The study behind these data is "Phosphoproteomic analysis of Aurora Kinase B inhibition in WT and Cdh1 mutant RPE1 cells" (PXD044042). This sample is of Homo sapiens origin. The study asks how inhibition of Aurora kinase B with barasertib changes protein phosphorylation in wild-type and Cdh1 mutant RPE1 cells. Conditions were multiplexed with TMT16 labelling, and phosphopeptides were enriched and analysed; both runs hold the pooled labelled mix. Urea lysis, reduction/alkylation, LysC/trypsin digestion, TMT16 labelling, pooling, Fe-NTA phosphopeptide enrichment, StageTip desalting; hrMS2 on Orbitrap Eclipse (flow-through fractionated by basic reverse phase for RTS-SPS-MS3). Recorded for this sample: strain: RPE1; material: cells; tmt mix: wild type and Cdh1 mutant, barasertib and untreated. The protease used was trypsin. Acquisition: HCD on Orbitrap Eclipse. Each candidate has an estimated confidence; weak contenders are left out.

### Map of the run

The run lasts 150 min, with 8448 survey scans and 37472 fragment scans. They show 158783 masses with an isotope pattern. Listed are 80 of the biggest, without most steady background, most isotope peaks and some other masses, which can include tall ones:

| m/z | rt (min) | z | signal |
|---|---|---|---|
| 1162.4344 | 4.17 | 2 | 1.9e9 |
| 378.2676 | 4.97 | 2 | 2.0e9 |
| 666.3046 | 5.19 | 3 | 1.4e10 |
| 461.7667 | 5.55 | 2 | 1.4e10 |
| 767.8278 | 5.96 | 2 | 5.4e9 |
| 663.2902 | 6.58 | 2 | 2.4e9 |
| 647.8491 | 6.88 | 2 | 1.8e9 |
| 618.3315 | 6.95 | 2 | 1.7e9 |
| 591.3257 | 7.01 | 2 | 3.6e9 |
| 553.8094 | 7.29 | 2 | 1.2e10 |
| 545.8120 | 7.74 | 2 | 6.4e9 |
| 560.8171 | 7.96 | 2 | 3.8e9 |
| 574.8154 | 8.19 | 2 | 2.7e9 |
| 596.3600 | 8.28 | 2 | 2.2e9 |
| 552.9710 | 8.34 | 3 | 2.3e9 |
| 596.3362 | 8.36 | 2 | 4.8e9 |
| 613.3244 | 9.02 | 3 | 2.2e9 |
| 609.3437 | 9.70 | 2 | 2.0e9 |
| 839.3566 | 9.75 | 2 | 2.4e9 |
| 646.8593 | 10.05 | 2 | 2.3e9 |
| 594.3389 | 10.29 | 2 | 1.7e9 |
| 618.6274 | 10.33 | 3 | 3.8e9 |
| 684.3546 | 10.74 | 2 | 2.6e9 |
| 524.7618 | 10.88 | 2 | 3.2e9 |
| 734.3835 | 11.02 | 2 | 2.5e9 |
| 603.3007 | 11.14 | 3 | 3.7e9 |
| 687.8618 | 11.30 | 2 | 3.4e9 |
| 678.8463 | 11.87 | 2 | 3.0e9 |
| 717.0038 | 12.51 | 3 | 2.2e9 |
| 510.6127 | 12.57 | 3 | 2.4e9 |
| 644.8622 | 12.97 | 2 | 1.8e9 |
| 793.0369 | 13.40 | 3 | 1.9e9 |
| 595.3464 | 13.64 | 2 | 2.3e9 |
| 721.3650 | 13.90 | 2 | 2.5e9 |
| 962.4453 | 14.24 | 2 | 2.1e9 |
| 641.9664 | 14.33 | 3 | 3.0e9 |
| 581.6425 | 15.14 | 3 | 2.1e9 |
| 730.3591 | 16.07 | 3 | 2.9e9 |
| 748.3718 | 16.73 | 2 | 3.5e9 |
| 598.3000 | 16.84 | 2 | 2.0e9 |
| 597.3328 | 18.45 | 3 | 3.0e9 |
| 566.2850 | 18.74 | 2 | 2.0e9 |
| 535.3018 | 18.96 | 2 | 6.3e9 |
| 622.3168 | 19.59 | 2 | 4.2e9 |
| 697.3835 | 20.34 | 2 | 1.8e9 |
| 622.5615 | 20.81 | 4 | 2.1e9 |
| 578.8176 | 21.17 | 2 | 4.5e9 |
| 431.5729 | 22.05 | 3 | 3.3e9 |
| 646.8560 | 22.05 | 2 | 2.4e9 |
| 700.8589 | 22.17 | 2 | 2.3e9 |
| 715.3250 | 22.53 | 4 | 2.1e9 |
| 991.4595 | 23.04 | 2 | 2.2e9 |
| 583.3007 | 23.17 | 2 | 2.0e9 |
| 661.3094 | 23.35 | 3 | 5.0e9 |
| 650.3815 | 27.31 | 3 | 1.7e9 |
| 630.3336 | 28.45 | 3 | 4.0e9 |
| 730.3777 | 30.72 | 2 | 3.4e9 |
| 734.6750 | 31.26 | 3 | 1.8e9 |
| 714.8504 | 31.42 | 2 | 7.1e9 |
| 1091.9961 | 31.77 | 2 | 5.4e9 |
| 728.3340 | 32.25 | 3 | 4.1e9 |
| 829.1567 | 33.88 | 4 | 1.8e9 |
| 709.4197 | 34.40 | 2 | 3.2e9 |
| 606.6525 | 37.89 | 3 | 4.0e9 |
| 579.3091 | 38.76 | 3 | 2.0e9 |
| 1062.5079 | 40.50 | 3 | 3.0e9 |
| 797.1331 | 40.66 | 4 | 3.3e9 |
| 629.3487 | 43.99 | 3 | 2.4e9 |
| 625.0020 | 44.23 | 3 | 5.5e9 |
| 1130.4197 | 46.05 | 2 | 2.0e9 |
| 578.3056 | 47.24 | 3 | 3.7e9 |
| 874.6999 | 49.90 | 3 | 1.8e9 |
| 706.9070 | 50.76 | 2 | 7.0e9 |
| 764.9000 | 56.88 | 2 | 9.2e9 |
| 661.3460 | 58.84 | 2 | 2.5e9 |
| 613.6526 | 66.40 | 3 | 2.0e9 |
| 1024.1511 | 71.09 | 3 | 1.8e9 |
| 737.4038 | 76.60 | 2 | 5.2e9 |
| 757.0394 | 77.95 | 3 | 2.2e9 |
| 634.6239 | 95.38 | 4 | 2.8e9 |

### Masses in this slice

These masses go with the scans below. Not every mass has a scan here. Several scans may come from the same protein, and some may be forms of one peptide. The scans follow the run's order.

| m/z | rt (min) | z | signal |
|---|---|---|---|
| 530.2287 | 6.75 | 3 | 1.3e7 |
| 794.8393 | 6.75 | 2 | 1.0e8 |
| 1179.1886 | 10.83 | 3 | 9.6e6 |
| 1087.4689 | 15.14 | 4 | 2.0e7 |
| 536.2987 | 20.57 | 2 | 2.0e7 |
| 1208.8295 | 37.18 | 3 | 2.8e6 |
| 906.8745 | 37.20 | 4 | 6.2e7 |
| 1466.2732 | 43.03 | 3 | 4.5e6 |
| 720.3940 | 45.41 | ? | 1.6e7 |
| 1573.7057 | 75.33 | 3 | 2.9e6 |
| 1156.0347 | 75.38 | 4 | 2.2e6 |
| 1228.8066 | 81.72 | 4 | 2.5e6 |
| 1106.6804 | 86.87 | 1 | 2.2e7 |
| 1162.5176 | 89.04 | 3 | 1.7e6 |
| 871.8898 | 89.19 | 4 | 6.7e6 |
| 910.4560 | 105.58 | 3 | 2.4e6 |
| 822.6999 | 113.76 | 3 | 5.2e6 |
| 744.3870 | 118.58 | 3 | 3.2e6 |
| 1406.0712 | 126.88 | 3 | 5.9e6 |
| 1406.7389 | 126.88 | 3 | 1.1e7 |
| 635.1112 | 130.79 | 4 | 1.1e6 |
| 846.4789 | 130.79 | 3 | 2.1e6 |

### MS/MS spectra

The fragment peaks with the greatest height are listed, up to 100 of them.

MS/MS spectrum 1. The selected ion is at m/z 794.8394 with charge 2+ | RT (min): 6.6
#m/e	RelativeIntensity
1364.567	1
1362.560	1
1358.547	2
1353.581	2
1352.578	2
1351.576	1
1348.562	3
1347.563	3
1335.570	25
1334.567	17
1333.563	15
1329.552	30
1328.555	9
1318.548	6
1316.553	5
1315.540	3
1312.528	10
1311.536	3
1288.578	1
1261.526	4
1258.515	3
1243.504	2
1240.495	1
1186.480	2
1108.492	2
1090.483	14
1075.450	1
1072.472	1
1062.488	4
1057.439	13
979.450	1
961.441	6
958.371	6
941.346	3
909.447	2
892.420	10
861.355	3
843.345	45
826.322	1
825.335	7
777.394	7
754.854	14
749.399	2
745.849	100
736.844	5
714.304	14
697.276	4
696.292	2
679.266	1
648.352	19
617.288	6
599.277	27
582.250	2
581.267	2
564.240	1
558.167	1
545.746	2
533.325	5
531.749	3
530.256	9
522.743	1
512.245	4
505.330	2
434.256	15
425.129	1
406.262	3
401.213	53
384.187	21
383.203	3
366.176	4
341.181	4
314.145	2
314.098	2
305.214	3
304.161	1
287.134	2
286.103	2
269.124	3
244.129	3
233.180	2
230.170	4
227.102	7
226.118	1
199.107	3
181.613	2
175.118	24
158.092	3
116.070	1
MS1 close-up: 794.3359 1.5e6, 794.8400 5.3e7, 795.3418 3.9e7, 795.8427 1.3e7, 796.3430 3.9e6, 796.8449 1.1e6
Peak annotations: 158.09 (y_1-NH3), 175.12 (y_1), 199.11 (int. EP-CO), 227.10 (int. EP), 287.13 (y_2-NH3), 304.16 (y_2), 305.21 (cleaved tag), 383.20 (y_3-H2O), 384.19 (y_3-NH3), 401.21 (y_3), 406.26 (a_1), 434.26 (b_1), 505.33 (a_2), 512.25 (y_4-H2O), 530.26 (y_4), 533.33 (b_2), 599.28 (y_5-H3PO4), 648.35 (b_3), 714.30 (y_6-H3PO4), 745.85 (precursor-H3PO4²⁺), 749.40 (a_4), 777.39 (b_4), 843.35 (y_7-H3PO4), 892.42 (b_5), 958.37 (y_8-H3PO4), 961.44 (b_6-H3PO4), 1057.44 (y_9-H3PO4), 1090.48 (b_7-H3PO4)
Putative peptide: [TMTpro]-EVDEDS[Phospho]EPER, probability 99%

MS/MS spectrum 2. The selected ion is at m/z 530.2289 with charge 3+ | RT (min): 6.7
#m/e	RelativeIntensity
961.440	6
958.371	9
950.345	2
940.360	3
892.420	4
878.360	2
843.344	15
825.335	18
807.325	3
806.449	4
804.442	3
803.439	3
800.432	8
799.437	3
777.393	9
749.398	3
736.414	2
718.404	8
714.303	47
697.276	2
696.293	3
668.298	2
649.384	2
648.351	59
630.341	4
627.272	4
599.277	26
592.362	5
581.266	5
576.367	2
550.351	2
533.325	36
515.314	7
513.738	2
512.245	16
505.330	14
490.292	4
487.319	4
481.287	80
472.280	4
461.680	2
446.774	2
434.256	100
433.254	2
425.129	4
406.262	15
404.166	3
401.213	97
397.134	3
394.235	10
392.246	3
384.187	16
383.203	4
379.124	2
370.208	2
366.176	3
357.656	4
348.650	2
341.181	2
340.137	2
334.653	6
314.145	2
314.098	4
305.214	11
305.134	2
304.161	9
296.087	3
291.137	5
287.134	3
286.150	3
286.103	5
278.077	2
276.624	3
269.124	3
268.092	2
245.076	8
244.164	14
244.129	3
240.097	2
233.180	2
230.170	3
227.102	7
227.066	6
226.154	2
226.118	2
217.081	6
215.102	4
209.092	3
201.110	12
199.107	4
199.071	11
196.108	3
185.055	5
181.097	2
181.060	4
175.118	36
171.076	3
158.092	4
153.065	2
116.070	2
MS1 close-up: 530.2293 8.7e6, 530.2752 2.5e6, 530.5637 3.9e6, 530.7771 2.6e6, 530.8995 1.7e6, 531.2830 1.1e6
The same neutral mass as scan 1, in a different charge state and at about the same time. The peaks in common include scan 1's b_1, b_2, b_3, b_4, b_5, y_1, y_2 and y_3.
Peak annotations: 158.09 (y_1-NH3), 175.12 (y_1), 199.11 (int. EP-CO), 201.11 (y_3²⁺), 209.09 (int. EP-H2O), 215.10 (int. VD), 217.08 (int. DE-CO), 227.07 (int. DE-H2O), 227.10 (int. EP), 245.08 (int. DE), 286.15 (y_2-H2O), 287.13 (y_2-NH3), 304.16 (y_2), 305.21 (cleaved tag), 357.66 (y_6-H3PO4²⁺), 383.20 (y_3-H2O), 384.19 (y_3-NH3), 401.21 (y_3), 406.26 (a_1), 434.26 (b_1), 505.33 (a_2), 512.25 (y_4-H2O), 515.31 (b_2-H2O), 533.33 (b_2), 599.28 (y_5-H3PO4), 630.34 (b_3-H2O), 648.35 (b_3), 714.30 (y_6-H3PO4), 749.40 (a_4), 777.39 (b_4), 843.34 (y_7-H3PO4), 892.42 (b_5), 958.37 (y_8-H3PO4), 961.44 (b_6-H3PO4)
Putative peptide: [TMTpro]-EVDEDS[Phospho]EPER, probability 99%

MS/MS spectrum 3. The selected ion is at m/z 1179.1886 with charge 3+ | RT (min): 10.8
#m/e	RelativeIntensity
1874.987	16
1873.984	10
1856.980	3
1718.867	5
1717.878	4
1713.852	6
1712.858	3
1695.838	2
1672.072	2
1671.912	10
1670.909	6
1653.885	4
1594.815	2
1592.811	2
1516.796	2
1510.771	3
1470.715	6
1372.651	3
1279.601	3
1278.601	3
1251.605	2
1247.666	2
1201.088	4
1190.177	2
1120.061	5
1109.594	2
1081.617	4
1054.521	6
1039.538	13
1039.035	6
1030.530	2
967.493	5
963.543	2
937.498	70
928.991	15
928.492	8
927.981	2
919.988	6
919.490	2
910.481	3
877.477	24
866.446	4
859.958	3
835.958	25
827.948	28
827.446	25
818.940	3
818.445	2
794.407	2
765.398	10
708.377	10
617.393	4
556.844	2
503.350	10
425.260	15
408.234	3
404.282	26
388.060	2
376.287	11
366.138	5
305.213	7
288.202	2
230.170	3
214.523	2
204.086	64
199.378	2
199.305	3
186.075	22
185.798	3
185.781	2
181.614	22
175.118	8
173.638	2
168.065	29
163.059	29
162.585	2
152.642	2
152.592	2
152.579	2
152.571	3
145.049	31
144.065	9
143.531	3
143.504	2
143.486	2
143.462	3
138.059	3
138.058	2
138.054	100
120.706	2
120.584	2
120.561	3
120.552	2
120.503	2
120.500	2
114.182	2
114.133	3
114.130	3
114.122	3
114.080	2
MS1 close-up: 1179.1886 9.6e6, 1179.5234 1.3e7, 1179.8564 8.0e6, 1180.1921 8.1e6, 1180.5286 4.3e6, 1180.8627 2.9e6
Peak annotations: 138.05 (HexNAc fragment), 144.07 (HexNAc fragment), 168.07 (HexNAc-2H2O), 175.12 (y_1), 186.08 (HexNAc-H2O), 204.09 (HexNAc), 288.20 (y_2), 305.21 (cleaved tag), 366.14 (HexHexNAc), 376.29 (a_1), 404.28 (b_1), 408.23 (y_3-NH3), 425.26 (y_3), 503.35 (b_2), 617.39 (b_3), 708.38 (y_6), 765.40 (y_7), 835.96 (Y0²⁺), 866.45 (y_8), 937.50 (Y1²⁺), 963.54 (b_7), 967.49 (y_9), 1039.04 (Y2²⁺), 1039.54 (Y2²⁺ iso1), 1054.52 (y_10), 1120.06 (Y3²⁺), 1201.09 (Y4²⁺), 1670.91 (Y0), 1671.91 (Y0 iso1), 1873.98 (Y1), 1874.99 (Y1 iso1)
Putative peptide: [TMTpro]-VVN[Glycan:HexNAc2Hex9]STTGPGEHLR, probability 90%

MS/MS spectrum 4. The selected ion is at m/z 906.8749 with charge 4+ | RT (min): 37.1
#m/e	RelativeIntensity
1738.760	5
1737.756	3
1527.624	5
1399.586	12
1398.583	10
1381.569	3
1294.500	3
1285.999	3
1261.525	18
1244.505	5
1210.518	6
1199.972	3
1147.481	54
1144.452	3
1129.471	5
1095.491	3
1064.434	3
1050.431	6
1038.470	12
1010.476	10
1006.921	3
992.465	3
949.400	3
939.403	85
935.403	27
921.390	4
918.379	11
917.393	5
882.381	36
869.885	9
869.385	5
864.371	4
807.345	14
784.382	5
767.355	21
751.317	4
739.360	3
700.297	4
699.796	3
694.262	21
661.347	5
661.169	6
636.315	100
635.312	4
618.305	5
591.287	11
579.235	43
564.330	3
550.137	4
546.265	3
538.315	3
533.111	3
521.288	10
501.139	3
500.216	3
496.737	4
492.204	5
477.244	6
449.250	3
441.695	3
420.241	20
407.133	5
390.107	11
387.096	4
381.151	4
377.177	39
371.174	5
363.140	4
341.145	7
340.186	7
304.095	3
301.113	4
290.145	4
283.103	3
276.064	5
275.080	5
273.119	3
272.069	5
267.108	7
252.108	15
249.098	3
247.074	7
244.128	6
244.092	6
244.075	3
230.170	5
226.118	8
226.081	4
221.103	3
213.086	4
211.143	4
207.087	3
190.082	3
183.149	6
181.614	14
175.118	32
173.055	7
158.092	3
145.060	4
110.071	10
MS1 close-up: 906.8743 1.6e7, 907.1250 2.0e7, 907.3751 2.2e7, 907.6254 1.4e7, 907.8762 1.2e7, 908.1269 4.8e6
Peak annotations: 110.07 (immonium H), 145.06 (int. DG-CO), 158.09 (y_1-NH3), 173.06 (int. DG), 175.12 (y_1), 183.15 (int. PL-CO), 211.14 (int. PL), 213.09 (int. PD), 244.09 (int. DQ), 247.07 (int. DM), 249.10 (int. EH-H2O), 252.11 (int. HN), 267.11 (int. EH), 273.12 (y_2-NH3), 275.08 (int. NC[Carbamidomethyl]), 276.06 (int. C[Carbamidomethyl]D), 290.15 (y_2), 301.11 (int. GDQ), 304.10 (int. MDG), 340.19 (int. PLE), 341.15 (int. PDQ), 363.14 (int. EHN-H2O), 371.17 (int. C[Carbamidomethyl]PL), 377.18 (y_3), 381.15 (int. EHN), 390.11 (int. C[Carbamidomethyl]DN), 420.24 (b_1), 477.24 (int. PLEH), 492.20 (y_4), 500.22 (int. C[Carbamidomethyl]PLE), 521.29 (b_2), 550.14 (int. C[Carbamidomethyl]DNC[Carbamidomethyl]), 579.24 (y_5), 591.29 (int. PLEHN), 618.31 (b_3-H2O), 636.32 (b_3), 694.26 (y_6), 699.80 (y_12²⁺), 700.30 (y_12²⁺ iso1), 739.36 (a_4), 767.36 (b_4), 807.35 (y_7), 864.37 (b_5-H2O), 869.39 (y_15²⁺), 869.89 (y_15²⁺ iso1), 882.38 (b_5), 917.39 (y_8-H2O), 918.38 (y_8-NH3), 921.39 (b_6-H2O), 935.40 (y_8), 939.40 (b_6), 949.40 (y_16²⁺), 1010.48 (a_7), 1038.47 (b_7), 1050.43 (y_9), 1095.49 (b_8), 1129.47 (y_10-H2O), 1147.48 (y_10), 1210.52 (b_9), 1244.51 (y_11-NH3), 1261.53 (y_11), 1381.57 (y_12-NH3), 1398.58 (y_12), 1399.59 (y_12 iso1), 1527.62 (y_13), 1737.76 (y_15), 1738.76 (y_15 iso1)
Putative peptide: [TMTpro]-DTDMDGVGDQC[Carbamidomethyl]DNC[Carbamidomethyl]PLEHNPDQLDSDSDR, probability 99%

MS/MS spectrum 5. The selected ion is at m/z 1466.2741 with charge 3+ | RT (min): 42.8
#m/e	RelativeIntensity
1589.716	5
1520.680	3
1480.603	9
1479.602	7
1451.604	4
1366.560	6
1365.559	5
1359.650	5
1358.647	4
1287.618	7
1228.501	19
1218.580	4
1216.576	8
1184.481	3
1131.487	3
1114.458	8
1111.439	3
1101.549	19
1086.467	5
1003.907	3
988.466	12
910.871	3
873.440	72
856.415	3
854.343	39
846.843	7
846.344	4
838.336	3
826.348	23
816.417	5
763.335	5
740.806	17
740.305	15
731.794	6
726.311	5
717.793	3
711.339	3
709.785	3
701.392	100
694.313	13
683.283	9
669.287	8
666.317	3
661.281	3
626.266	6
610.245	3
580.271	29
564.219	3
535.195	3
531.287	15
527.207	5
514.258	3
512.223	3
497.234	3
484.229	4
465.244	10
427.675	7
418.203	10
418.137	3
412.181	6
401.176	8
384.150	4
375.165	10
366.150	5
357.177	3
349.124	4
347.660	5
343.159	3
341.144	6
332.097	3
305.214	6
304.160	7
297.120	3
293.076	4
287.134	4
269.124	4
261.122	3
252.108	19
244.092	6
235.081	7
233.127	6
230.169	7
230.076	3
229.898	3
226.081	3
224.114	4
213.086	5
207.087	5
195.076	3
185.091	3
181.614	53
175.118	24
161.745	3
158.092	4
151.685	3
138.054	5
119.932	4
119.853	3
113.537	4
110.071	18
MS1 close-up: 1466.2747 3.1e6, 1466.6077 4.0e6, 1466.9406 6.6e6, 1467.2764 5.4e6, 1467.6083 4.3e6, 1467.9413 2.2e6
Peak annotations: 110.07 (immonium H), 158.09 (y_1-NH3), 175.12 (y_1), 185.09 (int. PD-CO), 213.09 (int. PD), 224.11 (int. NH-CO), 230.08 (int. DN), 233.13 (int. PY-CO), 244.09 (int. DQ), 252.11 (int. NH), 261.12 (int. PY), 287.13 (y_2-NH3), 304.16 (y_2), 305.21 (cleaved tag), 341.14 (int. PDQ), 343.16 (int. GDGI), 357.18 (int. LNE), 366.15 (int. NHN), 375.17 (int. PYN), 401.18 (y_3-NH3), 412.18 (int. PDQA), 418.14 (int. DAC[Carbamidomethyl]A), 418.20 (y_3), 465.24 (b_1), 512.22 (int. PYNH), 514.26 (y_4-NH3), 527.21 (int. PDQAD), 531.29 (y_4), 535.20 (int. NC[Carbamidomethyl]PY), 580.27 (b_2), 626.27 (int. PYNHN), 666.32 (a_3), 683.28 (b_8²⁺), 694.31 (b_3), 701.39 (y_6), 731.79 (b_9-NH3²⁺), 740.31 (b_9²⁺), 740.81 (b_9²⁺ iso1), 816.42 (y_7), 826.35 (a_4), 846.34 (b_11²⁺), 846.84 (b_11²⁺ iso1), 854.34 (b_4), 856.42 (y_8-NH3), 873.44 (y_8), 988.47 (y_9), 1086.47 (a_6), 1101.55 (y_10), 1111.44 (b_16²⁺), 1114.46 (b_6), 1216.58 (y_11), 1228.50 (b_7), 1287.62 (y_12), 1358.65 (y_13), 1359.65 (y_13 iso1), 1365.56 (b_8), 1366.56 (b_8 iso1), 1451.60 (a_9), 1479.60 (b_9), 1480.60 (b_9 iso1), 1589.72 (y_15)
Putative peptide: [TMTpro]-C[Carbamidomethyl]DNC[Carbamidomethyl]PYNHNPDQADTDNNGEGDAC[Carbamidomethyl]AADIDGDGILNER, probability 99%

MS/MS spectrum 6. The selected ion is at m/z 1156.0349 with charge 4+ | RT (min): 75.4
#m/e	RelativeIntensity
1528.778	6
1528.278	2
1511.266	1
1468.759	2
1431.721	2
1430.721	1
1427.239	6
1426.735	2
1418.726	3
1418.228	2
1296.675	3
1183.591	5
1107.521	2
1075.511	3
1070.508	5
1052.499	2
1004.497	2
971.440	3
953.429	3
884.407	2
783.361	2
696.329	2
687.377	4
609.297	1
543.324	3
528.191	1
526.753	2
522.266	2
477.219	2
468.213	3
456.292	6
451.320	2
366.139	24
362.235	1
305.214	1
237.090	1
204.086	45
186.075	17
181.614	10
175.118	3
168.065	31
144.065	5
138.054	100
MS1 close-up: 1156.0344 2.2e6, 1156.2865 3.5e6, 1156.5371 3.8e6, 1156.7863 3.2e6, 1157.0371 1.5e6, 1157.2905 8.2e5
Peak annotations: 138.05 (HexNAc fragment), 144.07 (HexNAc fragment), 168.07 (HexNAc-2H2O), 175.12 (y_1), 186.08 (HexNAc-H2O), 204.09 (HexNAc), 305.21 (cleaved tag), 362.24 (b_1), 366.14 (HexHexNAc), 456.29 (y_4), 522.27 (b_2), 528.19 (Hex2HexNAc), 543.32 (y_5), 609.30 (b_3), 687.38 (y_7), 696.33 (b_4), 783.36 (b_5), 884.41 (b_6), 953.43 (b_7-H2O), 971.44 (b_7), 1052.50 (b_8-H2O), 1070.51 (b_8), 1183.59 (b_9), 1296.68 (b_10), 1426.74 (Y0²⁺), 1427.24 (Y0²⁺ iso1), 1528.28 (Y1²⁺), 1528.78 (Y1²⁺ iso1)
Putative peptide: [TMTpro]-GC[Carbamidomethyl]SSSTSVLLTLDNNVVNGSSPAIR with an N-glycan of about 1769 Da, composition not settled, probability 90%

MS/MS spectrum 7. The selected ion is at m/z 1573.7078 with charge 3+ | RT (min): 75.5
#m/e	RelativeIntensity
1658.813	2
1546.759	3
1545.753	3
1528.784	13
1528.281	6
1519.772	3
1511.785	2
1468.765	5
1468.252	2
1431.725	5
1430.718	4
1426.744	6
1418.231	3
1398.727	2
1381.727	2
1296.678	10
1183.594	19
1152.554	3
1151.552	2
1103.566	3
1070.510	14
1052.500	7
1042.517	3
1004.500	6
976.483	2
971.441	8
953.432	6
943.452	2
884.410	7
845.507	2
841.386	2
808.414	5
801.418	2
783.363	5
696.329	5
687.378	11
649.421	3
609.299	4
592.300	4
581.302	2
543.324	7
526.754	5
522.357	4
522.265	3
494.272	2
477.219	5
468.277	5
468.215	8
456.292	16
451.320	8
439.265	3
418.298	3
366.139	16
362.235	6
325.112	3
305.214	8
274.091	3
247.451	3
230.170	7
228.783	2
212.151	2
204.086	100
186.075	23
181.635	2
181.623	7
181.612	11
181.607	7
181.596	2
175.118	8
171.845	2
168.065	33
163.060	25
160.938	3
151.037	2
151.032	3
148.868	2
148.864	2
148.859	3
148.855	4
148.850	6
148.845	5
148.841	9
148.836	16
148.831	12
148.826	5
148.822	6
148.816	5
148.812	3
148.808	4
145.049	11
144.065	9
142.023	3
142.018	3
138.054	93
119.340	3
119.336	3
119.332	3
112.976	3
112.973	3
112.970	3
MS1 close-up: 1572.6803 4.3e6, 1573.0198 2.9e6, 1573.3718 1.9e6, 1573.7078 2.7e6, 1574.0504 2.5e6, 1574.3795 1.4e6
Peak annotations: 138.05 (HexNAc fragment), 144.07 (HexNAc fragment), 168.07 (HexNAc-2H2O), 175.12 (y_1), 186.08 (HexNAc-H2O), 204.09 (HexNAc), 305.21 (cleaved tag), 362.24 (b_1), 366.14 (HexHexNAc), 439.27 (y_4-NH3), 456.29 (y_4), 494.27 (a_2), 522.27 (b_2), 543.32 (y_5), 581.30 (a_3), 609.30 (b_3), 687.38 (y_7), 696.33 (b_4), 783.36 (b_5), 801.42 (y_8), 884.41 (b_6), 943.45 (a_7), 953.43 (b_7-H2O), 971.44 (b_7), 1042.52 (a_8), 1052.50 (b_8-H2O), 1070.51 (b_8), 1183.59 (b_9), 1296.68 (b_10), 1426.74 (Y0²⁺), 1528.28 (Y1²⁺), 1528.78 (Y1²⁺ iso1)
Putative peptide: [TMTpro]-GC[Carbamidomethyl]SSSTSVLLTLDNNVVN[Glycan:HexNAc2Hex9]GSSPAIR with an M+2 precursor, probability 90%

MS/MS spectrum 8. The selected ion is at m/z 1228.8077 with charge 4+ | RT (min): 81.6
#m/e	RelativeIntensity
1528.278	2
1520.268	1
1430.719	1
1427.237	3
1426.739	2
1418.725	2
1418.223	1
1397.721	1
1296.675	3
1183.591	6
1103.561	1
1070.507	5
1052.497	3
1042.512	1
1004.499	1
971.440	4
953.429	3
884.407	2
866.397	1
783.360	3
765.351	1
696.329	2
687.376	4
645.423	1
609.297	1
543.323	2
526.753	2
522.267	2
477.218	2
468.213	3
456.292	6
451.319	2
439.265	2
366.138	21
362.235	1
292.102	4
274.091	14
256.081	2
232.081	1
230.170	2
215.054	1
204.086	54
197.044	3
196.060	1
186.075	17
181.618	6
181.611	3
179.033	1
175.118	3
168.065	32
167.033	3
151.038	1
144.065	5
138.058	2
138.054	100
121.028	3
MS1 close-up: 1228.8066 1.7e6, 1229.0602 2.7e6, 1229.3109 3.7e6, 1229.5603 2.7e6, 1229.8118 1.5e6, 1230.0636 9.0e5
Peak annotations: 138.05 (HexNAc fragment), 144.07 (HexNAc fragment), 168.07 (HexNAc-2H2O), 175.12 (y_1), 186.08 (HexNAc-H2O), 204.09 (HexNAc), 274.09 (NeuAc-H2O), 292.10 (NeuAc), 362.24 (b_1), 366.14 (HexHexNAc), 439.27 (y_4-NH3), 456.29 (y_4), 522.27 (b_2), 543.32 (y_5), 609.30 (b_3), 687.38 (y_7), 696.33 (b_4), 765.35 (b_5-H2O), 783.36 (b_5), 866.40 (b_6-H2O), 884.41 (b_6), 953.43 (b_7-H2O), 971.44 (b_7), 1042.51 (a_8), 1052.50 (b_8-H2O), 1070.51 (b_8), 1183.59 (b_9), 1296.68 (b_10), 1397.72 (b_11), 1426.74 (Y0²⁺), 1427.24 (Y0²⁺ iso1), 1528.28 (Y1²⁺)
Putative peptide: [TMTpro]-GC[Carbamidomethyl]SSSTSVLLTLDNNVVNGSSPAIR with an N-glycan of about 2060 Da, composition not settled, probability 90%

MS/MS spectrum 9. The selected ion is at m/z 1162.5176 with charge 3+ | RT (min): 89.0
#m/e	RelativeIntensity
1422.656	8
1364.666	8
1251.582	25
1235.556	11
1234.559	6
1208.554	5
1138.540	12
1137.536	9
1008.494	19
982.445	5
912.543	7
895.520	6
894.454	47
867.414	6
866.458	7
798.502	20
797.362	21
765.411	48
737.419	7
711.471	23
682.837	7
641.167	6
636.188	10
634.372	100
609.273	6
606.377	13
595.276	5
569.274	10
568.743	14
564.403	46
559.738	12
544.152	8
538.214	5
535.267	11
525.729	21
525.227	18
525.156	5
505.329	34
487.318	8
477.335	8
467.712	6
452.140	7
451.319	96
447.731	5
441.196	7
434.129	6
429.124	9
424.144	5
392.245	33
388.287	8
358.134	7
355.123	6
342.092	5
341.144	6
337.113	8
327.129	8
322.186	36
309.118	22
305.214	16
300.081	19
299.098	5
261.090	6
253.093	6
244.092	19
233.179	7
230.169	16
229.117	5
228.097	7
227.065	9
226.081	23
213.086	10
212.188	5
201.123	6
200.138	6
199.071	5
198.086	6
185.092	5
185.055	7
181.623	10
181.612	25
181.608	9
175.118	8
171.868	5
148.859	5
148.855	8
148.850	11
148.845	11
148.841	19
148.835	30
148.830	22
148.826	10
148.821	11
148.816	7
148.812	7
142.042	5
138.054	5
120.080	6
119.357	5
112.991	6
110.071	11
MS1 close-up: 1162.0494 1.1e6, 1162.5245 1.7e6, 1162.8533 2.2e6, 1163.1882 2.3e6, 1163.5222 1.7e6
Peak annotations: 110.07 (immonium H), 120.08 (immonium F), 175.12 (y_1), 305.21 (cleaved tag), 322.19 (y_2), 392.25 (a_1), 467.71 (b_5²⁺), 525.23 (b_6²⁺), 525.73 (b_6²⁺ iso1), 535.27 (b_2), 559.74 (b_7-H2O²⁺), 568.74 (b_7²⁺), 609.27 (b_8-H2O²⁺), 797.36 (b_4), 867.41 (y_7), 982.45 (y_8), 1235.56 (b_8)
Putative peptide: [TMTpro]-DDFDHDSVPDIDDIC[Carbamidomethyl]PENVDISETDFR with an M+1 precursor, probability 90%

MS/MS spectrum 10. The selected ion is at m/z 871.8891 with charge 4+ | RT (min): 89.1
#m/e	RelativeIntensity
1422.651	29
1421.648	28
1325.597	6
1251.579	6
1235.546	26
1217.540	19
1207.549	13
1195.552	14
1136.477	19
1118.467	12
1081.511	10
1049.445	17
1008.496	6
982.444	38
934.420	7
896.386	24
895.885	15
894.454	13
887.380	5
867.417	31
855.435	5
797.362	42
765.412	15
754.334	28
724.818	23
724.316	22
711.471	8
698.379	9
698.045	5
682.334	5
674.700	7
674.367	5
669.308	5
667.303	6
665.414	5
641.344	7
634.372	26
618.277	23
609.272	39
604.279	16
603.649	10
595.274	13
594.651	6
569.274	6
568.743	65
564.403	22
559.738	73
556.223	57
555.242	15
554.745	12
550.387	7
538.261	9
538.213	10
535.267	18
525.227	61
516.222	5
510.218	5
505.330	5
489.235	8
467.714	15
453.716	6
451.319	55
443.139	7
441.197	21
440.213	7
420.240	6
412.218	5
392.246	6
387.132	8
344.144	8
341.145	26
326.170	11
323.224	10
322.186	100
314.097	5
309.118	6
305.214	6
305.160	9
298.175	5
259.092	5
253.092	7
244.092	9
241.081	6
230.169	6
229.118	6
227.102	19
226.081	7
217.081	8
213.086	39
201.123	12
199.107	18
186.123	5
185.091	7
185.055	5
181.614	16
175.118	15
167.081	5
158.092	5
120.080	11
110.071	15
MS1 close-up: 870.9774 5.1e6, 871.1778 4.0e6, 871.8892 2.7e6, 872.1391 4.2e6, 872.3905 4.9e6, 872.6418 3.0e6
Peak annotations: 110.07 (immonium H), 120.08 (immonium F), 158.09 (y_1-NH3), 175.12 (y_1), 185.09 (int. PD-CO), 199.11 (int. PE-CO), 201.12 (int. IS), 213.09 (int. PD), 217.08 (int. SE), 226.08 (int. EN-H2O), 227.10 (int. PE), 229.12 (int. DI), 244.09 (int. EN), 253.09 (int. DH), 305.16 (y_2-NH3), 305.21 (cleaved tag), 322.19 (y_2), 326.17 (int. PDI), 341.15 (int. PEN), 344.14 (int. DID), 387.13 (int. C[Carbamidomethyl]PE), 392.25 (a_1), 420.24 (b_1), 440.21 (int. PENV), 441.20 (int. PDID), 467.71 (b_5²⁺), 516.22 (b_6-H2O²⁺), 525.23 (b_6²⁺), 535.27 (b_2), 538.26 (y_4), 555.24 (int. PENVD), 556.22 (int. PDIDD), 559.74 (b_7-H2O²⁺), 568.74 (b_7²⁺), 609.27 (b_8-H2O²⁺), 618.28 (b_8²⁺), 667.30 (y_5), 669.31 (int. PDIDDI), 682.33 (b_3), 724.32 (b_10²⁺), 724.82 (b_10²⁺ iso1), 754.33 (y_6), 797.36 (b_4), 867.42 (y_7), 895.89 (b_13²⁺), 896.39 (y_15-H2O²⁺), 934.42 (b_5), 982.44 (y_8), 1049.45 (b_6), 1081.51 (y_9), 1118.47 (b_7-H2O), 1136.48 (b_7), 1195.55 (y_10), 1207.55 (a_8), 1217.54 (b_8-H2O), 1235.55 (b_8), 1421.65 (y_12), 1422.65 (y_12 iso1)
Putative peptide: [TMTpro]-DDFDHDSVPDIDDIC[Carbamidomethyl]PENVDISETDFR, probability 99%

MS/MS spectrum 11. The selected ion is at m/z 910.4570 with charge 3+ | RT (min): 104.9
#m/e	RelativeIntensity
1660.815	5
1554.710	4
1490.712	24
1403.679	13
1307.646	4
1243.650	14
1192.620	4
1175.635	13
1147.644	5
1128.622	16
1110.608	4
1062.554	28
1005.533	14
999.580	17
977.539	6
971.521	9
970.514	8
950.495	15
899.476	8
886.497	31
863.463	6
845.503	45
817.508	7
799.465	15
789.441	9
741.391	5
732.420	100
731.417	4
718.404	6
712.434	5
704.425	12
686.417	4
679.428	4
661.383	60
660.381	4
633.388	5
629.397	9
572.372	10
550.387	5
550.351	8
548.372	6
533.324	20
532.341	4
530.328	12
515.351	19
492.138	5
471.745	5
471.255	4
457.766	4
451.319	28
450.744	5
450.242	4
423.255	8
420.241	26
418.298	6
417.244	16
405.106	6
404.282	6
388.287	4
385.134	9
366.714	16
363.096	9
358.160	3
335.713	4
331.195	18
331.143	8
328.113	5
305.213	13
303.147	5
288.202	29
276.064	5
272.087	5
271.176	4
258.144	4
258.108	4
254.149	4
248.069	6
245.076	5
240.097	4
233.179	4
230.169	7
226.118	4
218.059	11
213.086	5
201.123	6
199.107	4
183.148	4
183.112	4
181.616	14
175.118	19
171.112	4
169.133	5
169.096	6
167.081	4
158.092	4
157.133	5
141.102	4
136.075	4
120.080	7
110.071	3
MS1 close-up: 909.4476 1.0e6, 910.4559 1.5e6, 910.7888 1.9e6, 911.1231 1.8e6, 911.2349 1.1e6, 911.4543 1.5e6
Peak annotations: 158.09 (y_1-NH3), 171.11 (int. GI), 175.12 (y_1), 183.11 (int. IS-H2O), 201.12 (int. IS), 218.06 (int. C[Carbamidomethyl]G), 245.08 (int. DE), 248.07 (int. SC[Carbamidomethyl]), 258.14 (int. GIS), 271.18 (y_2-NH3), 276.06 (int. C[Carbamidomethyl]D), 288.20 (y_2), 305.21 (cleaved tag), 331.14 (int. IC[Carbamidomethyl]G), 358.16 (int. DEL), 363.10 (int. SC[Carbamidomethyl]D), 405.11 (int. C[Carbamidomethyl]DE), 417.24 (y_3), 420.24 (b_1), 492.14 (int. SC[Carbamidomethyl]DE), 530.33 (y_4), 533.32 (b_2), 629.40 (y_5), 633.39 (a_3), 661.38 (b_3), 704.43 (a_4), 712.43 (y_6-CH4SO), 732.42 (b_4), 799.47 (y_7-CH4SO), 817.51 (a_5), 845.50 (b_5), 863.46 (y_7), 886.50 (y_8-CH4SO), 950.50 (y_8), 977.54 (a_6), 999.58 (y_9-CH4SO), 1005.53 (b_6), 1062.55 (b_7), 1128.62 (y_10-CH4SO), 1147.64 (a_8), 1175.64 (b_8), 1192.62 (y_10), 1243.65 (y_11-CH4SO), 1307.65 (y_11), 1403.68 (y_12-CH4SO), 1490.71 (y_13-CH4SO), 1554.71 (y_13), 1660.82 (y_15-CH4SO)
Putative peptide: [TMTpro]-DLQAIC[Carbamidomethyl]GISC[Carbamidomethyl]DELSSM[Oxidation]VLELR, probability 99%

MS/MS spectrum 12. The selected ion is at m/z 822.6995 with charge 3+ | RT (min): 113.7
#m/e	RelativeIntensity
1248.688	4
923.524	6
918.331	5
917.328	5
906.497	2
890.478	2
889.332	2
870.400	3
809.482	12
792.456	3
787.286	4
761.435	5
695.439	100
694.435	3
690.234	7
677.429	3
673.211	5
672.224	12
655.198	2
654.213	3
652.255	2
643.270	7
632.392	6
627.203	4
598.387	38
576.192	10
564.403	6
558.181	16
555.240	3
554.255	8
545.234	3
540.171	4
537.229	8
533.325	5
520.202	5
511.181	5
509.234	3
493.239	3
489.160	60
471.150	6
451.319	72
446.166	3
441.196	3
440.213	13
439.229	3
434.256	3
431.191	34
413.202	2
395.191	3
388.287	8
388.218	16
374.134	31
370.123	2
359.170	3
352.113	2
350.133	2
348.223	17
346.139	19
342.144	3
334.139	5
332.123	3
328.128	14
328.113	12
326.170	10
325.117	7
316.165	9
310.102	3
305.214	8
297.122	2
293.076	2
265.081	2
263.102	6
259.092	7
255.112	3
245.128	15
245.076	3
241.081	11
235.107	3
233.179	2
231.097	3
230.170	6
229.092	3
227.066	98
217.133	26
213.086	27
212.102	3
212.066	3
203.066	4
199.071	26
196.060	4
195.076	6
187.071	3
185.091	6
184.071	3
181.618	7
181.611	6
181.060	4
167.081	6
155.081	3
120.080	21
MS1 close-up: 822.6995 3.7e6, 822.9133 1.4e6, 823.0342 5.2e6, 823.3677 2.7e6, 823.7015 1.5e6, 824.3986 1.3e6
Peak annotations: 120.08 (immonium F), 185.09 (int. DP-CO), 187.07 (int. AD), 203.07 (int. DS), 212.10 (int. NP), 213.09 (int. DP), 217.13 (int. PF-CO), 227.07 (b_2-H3PO4), 229.09 (int. NN), 235.11 (int. DF-CO), 245.13 (int. PF), 263.10 (int. DF), 305.21 (cleaved tag), 316.17 (int. PFA), 326.17 (int. PDL), 328.11 (int. DPD), 332.12 (int. FDS-H2O), 334.14 (int. FAD), 348.22 (y_3²⁺), 350.13 (int. FDS), 359.17 (int. NPF), 374.13 (b_3-H3PO4), 431.19 (int. PFAD), 439.23 (int. LNNP), 440.21 (int. PDLN), 441.20 (int. DPDL), 451.32 (y_1), 489.16 (b_4-H3PO4), 554.26 (int. PDLNN), 576.19 (b_5-H3PO4), 598.39 (y_2), 643.27 (int. PFADPD), 677.43 (y_3-H2O), 690.23 (b_6-H3PO4), 695.44 (y_3), 787.29 (b_7-H3PO4), 792.46 (y_4-NH3), 809.48 (y_4), 906.50 (y_5-NH3), 923.52 (y_5), 1248.69 (y_8)
Putative peptide: [Acetyl]-S[Phospho]DFDSNPFADPDLNNPFK[TMTpro], probability 95%

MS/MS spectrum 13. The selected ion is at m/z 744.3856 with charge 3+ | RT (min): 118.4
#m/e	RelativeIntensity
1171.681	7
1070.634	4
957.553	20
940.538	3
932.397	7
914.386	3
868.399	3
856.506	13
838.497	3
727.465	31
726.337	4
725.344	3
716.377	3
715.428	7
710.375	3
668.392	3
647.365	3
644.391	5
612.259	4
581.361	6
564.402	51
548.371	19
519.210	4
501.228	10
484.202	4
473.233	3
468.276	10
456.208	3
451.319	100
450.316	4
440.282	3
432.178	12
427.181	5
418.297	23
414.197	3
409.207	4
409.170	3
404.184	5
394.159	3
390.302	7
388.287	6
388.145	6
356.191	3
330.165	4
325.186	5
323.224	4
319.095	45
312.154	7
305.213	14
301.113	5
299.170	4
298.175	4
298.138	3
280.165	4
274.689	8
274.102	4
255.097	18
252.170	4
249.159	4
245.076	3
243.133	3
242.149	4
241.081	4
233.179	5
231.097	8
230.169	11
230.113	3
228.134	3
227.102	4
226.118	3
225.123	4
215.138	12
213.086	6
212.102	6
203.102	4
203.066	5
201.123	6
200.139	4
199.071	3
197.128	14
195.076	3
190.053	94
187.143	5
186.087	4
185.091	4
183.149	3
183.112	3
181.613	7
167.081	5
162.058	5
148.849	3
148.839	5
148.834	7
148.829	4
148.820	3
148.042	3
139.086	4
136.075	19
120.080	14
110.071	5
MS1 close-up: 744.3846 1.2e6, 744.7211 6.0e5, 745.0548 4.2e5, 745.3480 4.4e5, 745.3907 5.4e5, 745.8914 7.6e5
Peak annotations: 136.08 (immonium Y), 162.06 (a_1), 183.11 (int. LS-H2O), 186.09 (int. AN), 187.14 (int. TL-CO), 190.05 (b_1), 197.13 (int. TL-H2O), 200.14 (int. NL-CO), 201.12 (int. LS), 203.07 (int. SD), 203.10 (int. TE-CO), 212.10 (int. QT-H2O), 213.09 (int. TE-H2O), 215.14 (int. TL), 225.12 (int. EL-H2O), 228.13 (int. NL), 230.11 (int. QT), 231.10 (int. TE), 242.15 (int. LQ), 243.13 (int. EL), 255.10 (b_2-CH4SO), 274.10 (int. SDA), 299.17 (int. ANL), 301.11 (int. DAN), 305.21 (cleaved tag), 312.15 (int. ELS-H2O), 319.10 (b_2), 330.17 (int. ELS), 356.19 (int. NLQ), 388.15 (int. SDAN), 394.16 (int. TEY), 404.18 (a_3), 414.20 (int. DANL), 432.18 (b_3), 451.32 (y_1), 519.21 (b_4), 564.40 (y_2), 727.47 (y_3), 838.50 (y_4-H2O), 856.51 (y_4), 868.40 (b_8-CH4SO), 914.39 (b_8-H2O), 932.40 (b_8), 957.55 (y_5), 1070.63 (y_6), 1171.68 (y_7)
Putative peptide: [Acetyl]-M[Oxidation]ELSDANLQTLTEYLK[TMTpro], probability 99%

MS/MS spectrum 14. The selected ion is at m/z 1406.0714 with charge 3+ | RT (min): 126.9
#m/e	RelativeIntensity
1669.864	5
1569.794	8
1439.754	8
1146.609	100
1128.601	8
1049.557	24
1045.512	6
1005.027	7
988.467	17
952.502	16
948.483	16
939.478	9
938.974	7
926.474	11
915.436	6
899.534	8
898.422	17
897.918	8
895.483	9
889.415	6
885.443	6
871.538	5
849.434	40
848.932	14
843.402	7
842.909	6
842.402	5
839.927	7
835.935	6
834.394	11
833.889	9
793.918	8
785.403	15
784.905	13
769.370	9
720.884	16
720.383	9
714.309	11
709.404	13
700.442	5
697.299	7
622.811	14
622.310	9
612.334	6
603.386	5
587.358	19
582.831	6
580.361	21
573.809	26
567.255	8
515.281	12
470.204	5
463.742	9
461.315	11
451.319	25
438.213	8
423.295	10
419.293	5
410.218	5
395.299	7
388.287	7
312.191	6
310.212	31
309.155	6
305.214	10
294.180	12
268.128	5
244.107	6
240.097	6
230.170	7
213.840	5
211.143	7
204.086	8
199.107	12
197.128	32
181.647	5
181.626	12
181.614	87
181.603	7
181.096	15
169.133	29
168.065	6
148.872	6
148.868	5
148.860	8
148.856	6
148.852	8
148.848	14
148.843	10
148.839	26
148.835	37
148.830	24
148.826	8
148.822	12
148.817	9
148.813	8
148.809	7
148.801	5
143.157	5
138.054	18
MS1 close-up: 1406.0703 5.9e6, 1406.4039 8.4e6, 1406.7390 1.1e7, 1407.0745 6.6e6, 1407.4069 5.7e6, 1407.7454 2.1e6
Peak annotations: 294.18 (b_3-H3PO4²⁺), 305.21 (cleaved tag), 310.21 (int. LPV), 312.19 (int. PTL), 423.30 (int. LPVL), 438.21 (int. PPGW), 451.32 (y_1), 461.32 (b_1), 463.74 (b_5²⁺), 470.20 (int. PGWE), 567.26 (int. PPGWE), 573.81 (y_7²⁺), 580.36 (y_2), 587.36 (b_3-H3PO4), 622.31 (b_8-H2O²⁺), 700.44 (b_4-H3PO4), 709.40 (y_3), 720.38 (b_10-H3PO4²⁺), 720.88 (b_10-H3PO4²⁺ iso1), 769.37 (b_10²⁺), 784.91 (b_11-H3PO4²⁺), 785.40 (b_11-H3PO4²⁺ iso1), 833.89 (b_11²⁺), 834.39 (b_11²⁺ iso1), 835.94 (y_13-H2O²⁺), 848.93 (b_12-H3PO4²⁺), 889.42 (b_12-NH3²⁺), 895.48 (y_4), 897.92 (b_12²⁺), 898.42 (b_12²⁺ iso1), 899.53 (b_6-H3PO4), 926.47 (b_5), 952.50 (y_5), 988.47 (b_14-NH3²⁺), 1049.56 (y_6), 1128.60 (y_7-H2O), 1146.61 (y_7), 1439.75 (b_10-H3PO4)
Putative peptide: [TMTpro]-RGS[Phospho]LQAYTFEEQPTLPVLLPTSSGLPPGWEEK[TMTpro], probability 90%

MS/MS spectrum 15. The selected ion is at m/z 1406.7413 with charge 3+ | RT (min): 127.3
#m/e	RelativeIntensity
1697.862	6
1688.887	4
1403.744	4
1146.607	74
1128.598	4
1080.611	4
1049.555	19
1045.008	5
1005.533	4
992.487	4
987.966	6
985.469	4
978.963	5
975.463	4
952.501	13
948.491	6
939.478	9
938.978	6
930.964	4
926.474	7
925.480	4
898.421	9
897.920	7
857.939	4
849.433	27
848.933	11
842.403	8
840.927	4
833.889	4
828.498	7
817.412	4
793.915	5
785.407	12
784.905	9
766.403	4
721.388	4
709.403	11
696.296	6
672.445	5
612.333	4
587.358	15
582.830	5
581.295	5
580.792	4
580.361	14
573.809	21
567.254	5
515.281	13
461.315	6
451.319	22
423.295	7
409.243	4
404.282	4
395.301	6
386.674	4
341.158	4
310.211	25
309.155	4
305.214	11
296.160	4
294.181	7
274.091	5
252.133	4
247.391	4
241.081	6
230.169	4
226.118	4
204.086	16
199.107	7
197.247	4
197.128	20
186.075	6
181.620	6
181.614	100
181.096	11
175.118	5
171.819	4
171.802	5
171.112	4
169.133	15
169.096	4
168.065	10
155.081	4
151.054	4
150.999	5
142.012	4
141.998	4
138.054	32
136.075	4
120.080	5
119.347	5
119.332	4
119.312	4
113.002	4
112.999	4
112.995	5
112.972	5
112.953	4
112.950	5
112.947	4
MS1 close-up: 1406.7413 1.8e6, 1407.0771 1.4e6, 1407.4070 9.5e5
Peak annotations: 120.08 (immonium F), 136.08 (immonium Y), 252.13 (int. PPG), 294.18 (b_3-H3PO4²⁺), 305.21 (cleaved tag), 310.21 (int. LPV), 341.16 (int. PGW), 409.24 (int. PTLP), 423.30 (int. LPVL), 451.32 (y_1), 461.32 (b_1), 567.25 (int. PPGWE), 573.81 (y_7²⁺), 580.36 (y_2), 580.79 (b_7²⁺), 581.30 (b_7²⁺ iso1), 587.36 (b_3-H3PO4), 696.30 (int. PPGWEE), 709.40 (y_3), 784.91 (b_11-H3PO4²⁺), 785.41 (b_11-H3PO4²⁺ iso1), 828.50 (b_5-H3PO4), 833.89 (b_11²⁺), 848.93 (b_12-H3PO4²⁺), 849.43 (b_12-H3PO4²⁺ iso1), 897.92 (b_12²⁺), 898.42 (b_12²⁺ iso1), 926.47 (b_5), 952.50 (y_5), 987.97 (b_14-H2O²⁺), 1049.56 (y_6), 1128.60 (y_7-H2O), 1146.61 (y_7), 1403.74 (y_10), 1688.89 (y_13)
Putative peptide: [TMTpro]-RGS[Phospho]LQAYTFEEQPTLPVLLPTSSGLPPGWEEK[TMTpro] with an M+2 precursor, probability 90%

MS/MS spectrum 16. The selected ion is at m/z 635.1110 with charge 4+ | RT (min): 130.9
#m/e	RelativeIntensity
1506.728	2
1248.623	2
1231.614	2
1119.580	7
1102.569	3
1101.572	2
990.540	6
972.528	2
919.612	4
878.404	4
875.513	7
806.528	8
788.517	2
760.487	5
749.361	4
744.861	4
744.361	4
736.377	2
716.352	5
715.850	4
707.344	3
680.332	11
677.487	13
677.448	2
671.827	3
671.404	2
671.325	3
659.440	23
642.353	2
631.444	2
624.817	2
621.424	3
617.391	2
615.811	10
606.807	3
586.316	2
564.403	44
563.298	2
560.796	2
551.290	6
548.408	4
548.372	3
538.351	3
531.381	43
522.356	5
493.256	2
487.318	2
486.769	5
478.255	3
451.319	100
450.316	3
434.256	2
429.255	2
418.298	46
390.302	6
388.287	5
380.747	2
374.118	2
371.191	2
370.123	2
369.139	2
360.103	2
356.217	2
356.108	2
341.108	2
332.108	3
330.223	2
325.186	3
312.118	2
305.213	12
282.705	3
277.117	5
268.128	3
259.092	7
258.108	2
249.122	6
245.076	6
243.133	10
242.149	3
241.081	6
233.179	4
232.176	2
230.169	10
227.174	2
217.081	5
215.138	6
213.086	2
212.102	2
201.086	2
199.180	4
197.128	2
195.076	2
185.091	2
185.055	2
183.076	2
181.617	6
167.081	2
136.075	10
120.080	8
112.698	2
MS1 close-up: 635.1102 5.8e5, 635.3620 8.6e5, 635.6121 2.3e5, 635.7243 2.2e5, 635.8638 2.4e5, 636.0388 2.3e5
Peak annotations: 183.08 (int. EA-H2O), 199.18 (int. LL-CO), 201.09 (int. EA), 215.14 (int. LE-CO), 217.08 (int. TD), 227.17 (int. LL), 241.08 (int. EE-H2O), 242.15 (int. LQ), 243.13 (int. LE), 245.08 (int. DE), 258.11 (int. EAG), 259.09 (int. EE), 282.71 (y_2²⁺), 305.21 (cleaved tag), 332.11 (int. TDD), 356.11 (int. DEE-H2O), 356.22 (int. LLE), 360.10 (int. DDE), 371.19 (int. EAGL), 374.12 (int. DEE), 390.30 (a_1), 418.30 (b_1), 451.32 (y_1), 531.38 (b_2), 564.40 (y_2), 631.44 (a_3), 659.44 (b_3), 677.49 (y_3), 760.49 (b_4), 788.52 (y_4-H2O), 806.53 (y_4), 875.51 (b_5), 919.61 (y_5), 972.53 (b_6-H2O), 990.54 (b_6), 1101.57 (b_7-H2O), 1119.58 (b_7), 1248.62 (b_8)
Putative peptide: [TMTpro]-LLQTDDEEEAGLLELLK[TMTpro], probability 99%

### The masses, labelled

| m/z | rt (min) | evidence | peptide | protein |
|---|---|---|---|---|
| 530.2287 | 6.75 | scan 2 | [TMTpro]-EVDEDS[Phospho]EPER | USP39 |
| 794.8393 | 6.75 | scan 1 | [TMTpro]-EVDEDS[Phospho]EPER | USP39 |
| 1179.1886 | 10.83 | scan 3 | [TMTpro]-VVN[Glycan:HexNAc2Hex9]STTGPGEHLR | THBS1 |
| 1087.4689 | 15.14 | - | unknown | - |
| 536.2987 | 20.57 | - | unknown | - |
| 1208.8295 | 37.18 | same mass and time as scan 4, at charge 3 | [TMTpro]-DTDMDGVGDQC[Carbamidomethyl]DNC[Carbamidomethyl]PLEHNPDQLDSDSDR | THBS1 |
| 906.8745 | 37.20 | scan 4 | [TMTpro]-DTDMDGVGDQC[Carbamidomethyl]DNC[Carbamidomethyl]PLEHNPDQLDSDSDR | THBS1 |
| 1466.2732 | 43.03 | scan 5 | [TMTpro]-C[Carbamidomethyl]DNC[Carbamidomethyl]PYNHNPDQADTDNNGEGDAC[Carbamidomethyl]AADIDGDGILNER | THBS1 |
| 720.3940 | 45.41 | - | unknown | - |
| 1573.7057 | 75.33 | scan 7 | [TMTpro]-GC[Carbamidomethyl]SSSTSVLLTLDNNVVN[Glycan:HexNAc2Hex9]GSSPAIR with an M+2 precursor | THBS1 |
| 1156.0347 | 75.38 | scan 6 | [TMTpro]-GC[Carbamidomethyl]SSSTSVLLTLDNNVVNGSSPAIR, glycosylated (about 1769 Da of glycan, composition uncertain) | THBS1 |
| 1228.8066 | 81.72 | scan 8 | [TMTpro]-GC[Carbamidomethyl]SSSTSVLLTLDNNVVNGSSPAIR with an N-glycan of about 2060 Da, composition not settled | THBS1 |
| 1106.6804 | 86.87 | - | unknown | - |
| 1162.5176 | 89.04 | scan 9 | [TMTpro]-DDFDHDSVPDIDDIC[Carbamidomethyl]PENVDISETDFR with an M+1 precursor | THBS1 |
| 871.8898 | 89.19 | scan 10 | [TMTpro]-DDFDHDSVPDIDDIC[Carbamidomethyl]PENVDISETDFR | THBS1 |
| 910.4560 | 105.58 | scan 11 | [TMTpro]-DLQAIC[Carbamidomethyl]GISC[Carbamidomethyl]DELSSM[Oxidation]VLELR | THBS1 |
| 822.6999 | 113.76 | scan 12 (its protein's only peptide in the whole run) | [Acetyl]-S[Phospho]DFDSNPFADPDLNNPFK[TMTpro] | SCAMP1 (rests on one peptide) |
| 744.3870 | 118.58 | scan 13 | [Acetyl]-M[Oxidation]ELSDANLQTLTEYLK[TMTpro] | CSE1L |
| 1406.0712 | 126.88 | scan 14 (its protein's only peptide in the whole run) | [TMTpro]-RGS[Phospho]LQAYTFEEQPTLPVLLPTSSGLPPGWEEK[TMTpro] | NEDD4 (rests on one peptide) |
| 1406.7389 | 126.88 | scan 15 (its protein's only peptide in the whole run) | [TMTpro]-RGS[Phospho]LQAYTFEEQPTLPVLLPTSSGLPPGWEEK[TMTpro] with an M+2 precursor | NEDD4 (rests on one peptide) |
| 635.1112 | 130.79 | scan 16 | [TMTpro]-LLQTDDEEEAGLLELLK[TMTpro] | CSE1L |
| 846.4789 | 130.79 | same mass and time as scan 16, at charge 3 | [TMTpro]-LLQTDDEEEAGLLELLK[TMTpro] | CSE1L |

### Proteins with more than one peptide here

- Scans 3, 4, 5, 6, 7, 8, 9, 10 and 11: 6 peptides of Thrombospondin-1 (THBS1, P07996). These scans cover residues 231-255, 265-285, 774-810, 823-851, 932-958 and 1065-1077 of its 1170 residues.
- Scans 13 and 16: 2 peptides of Exportin-2 (CSE1L, P55060). These scans cover residues 1-16 and 252-268 of its 971 residues.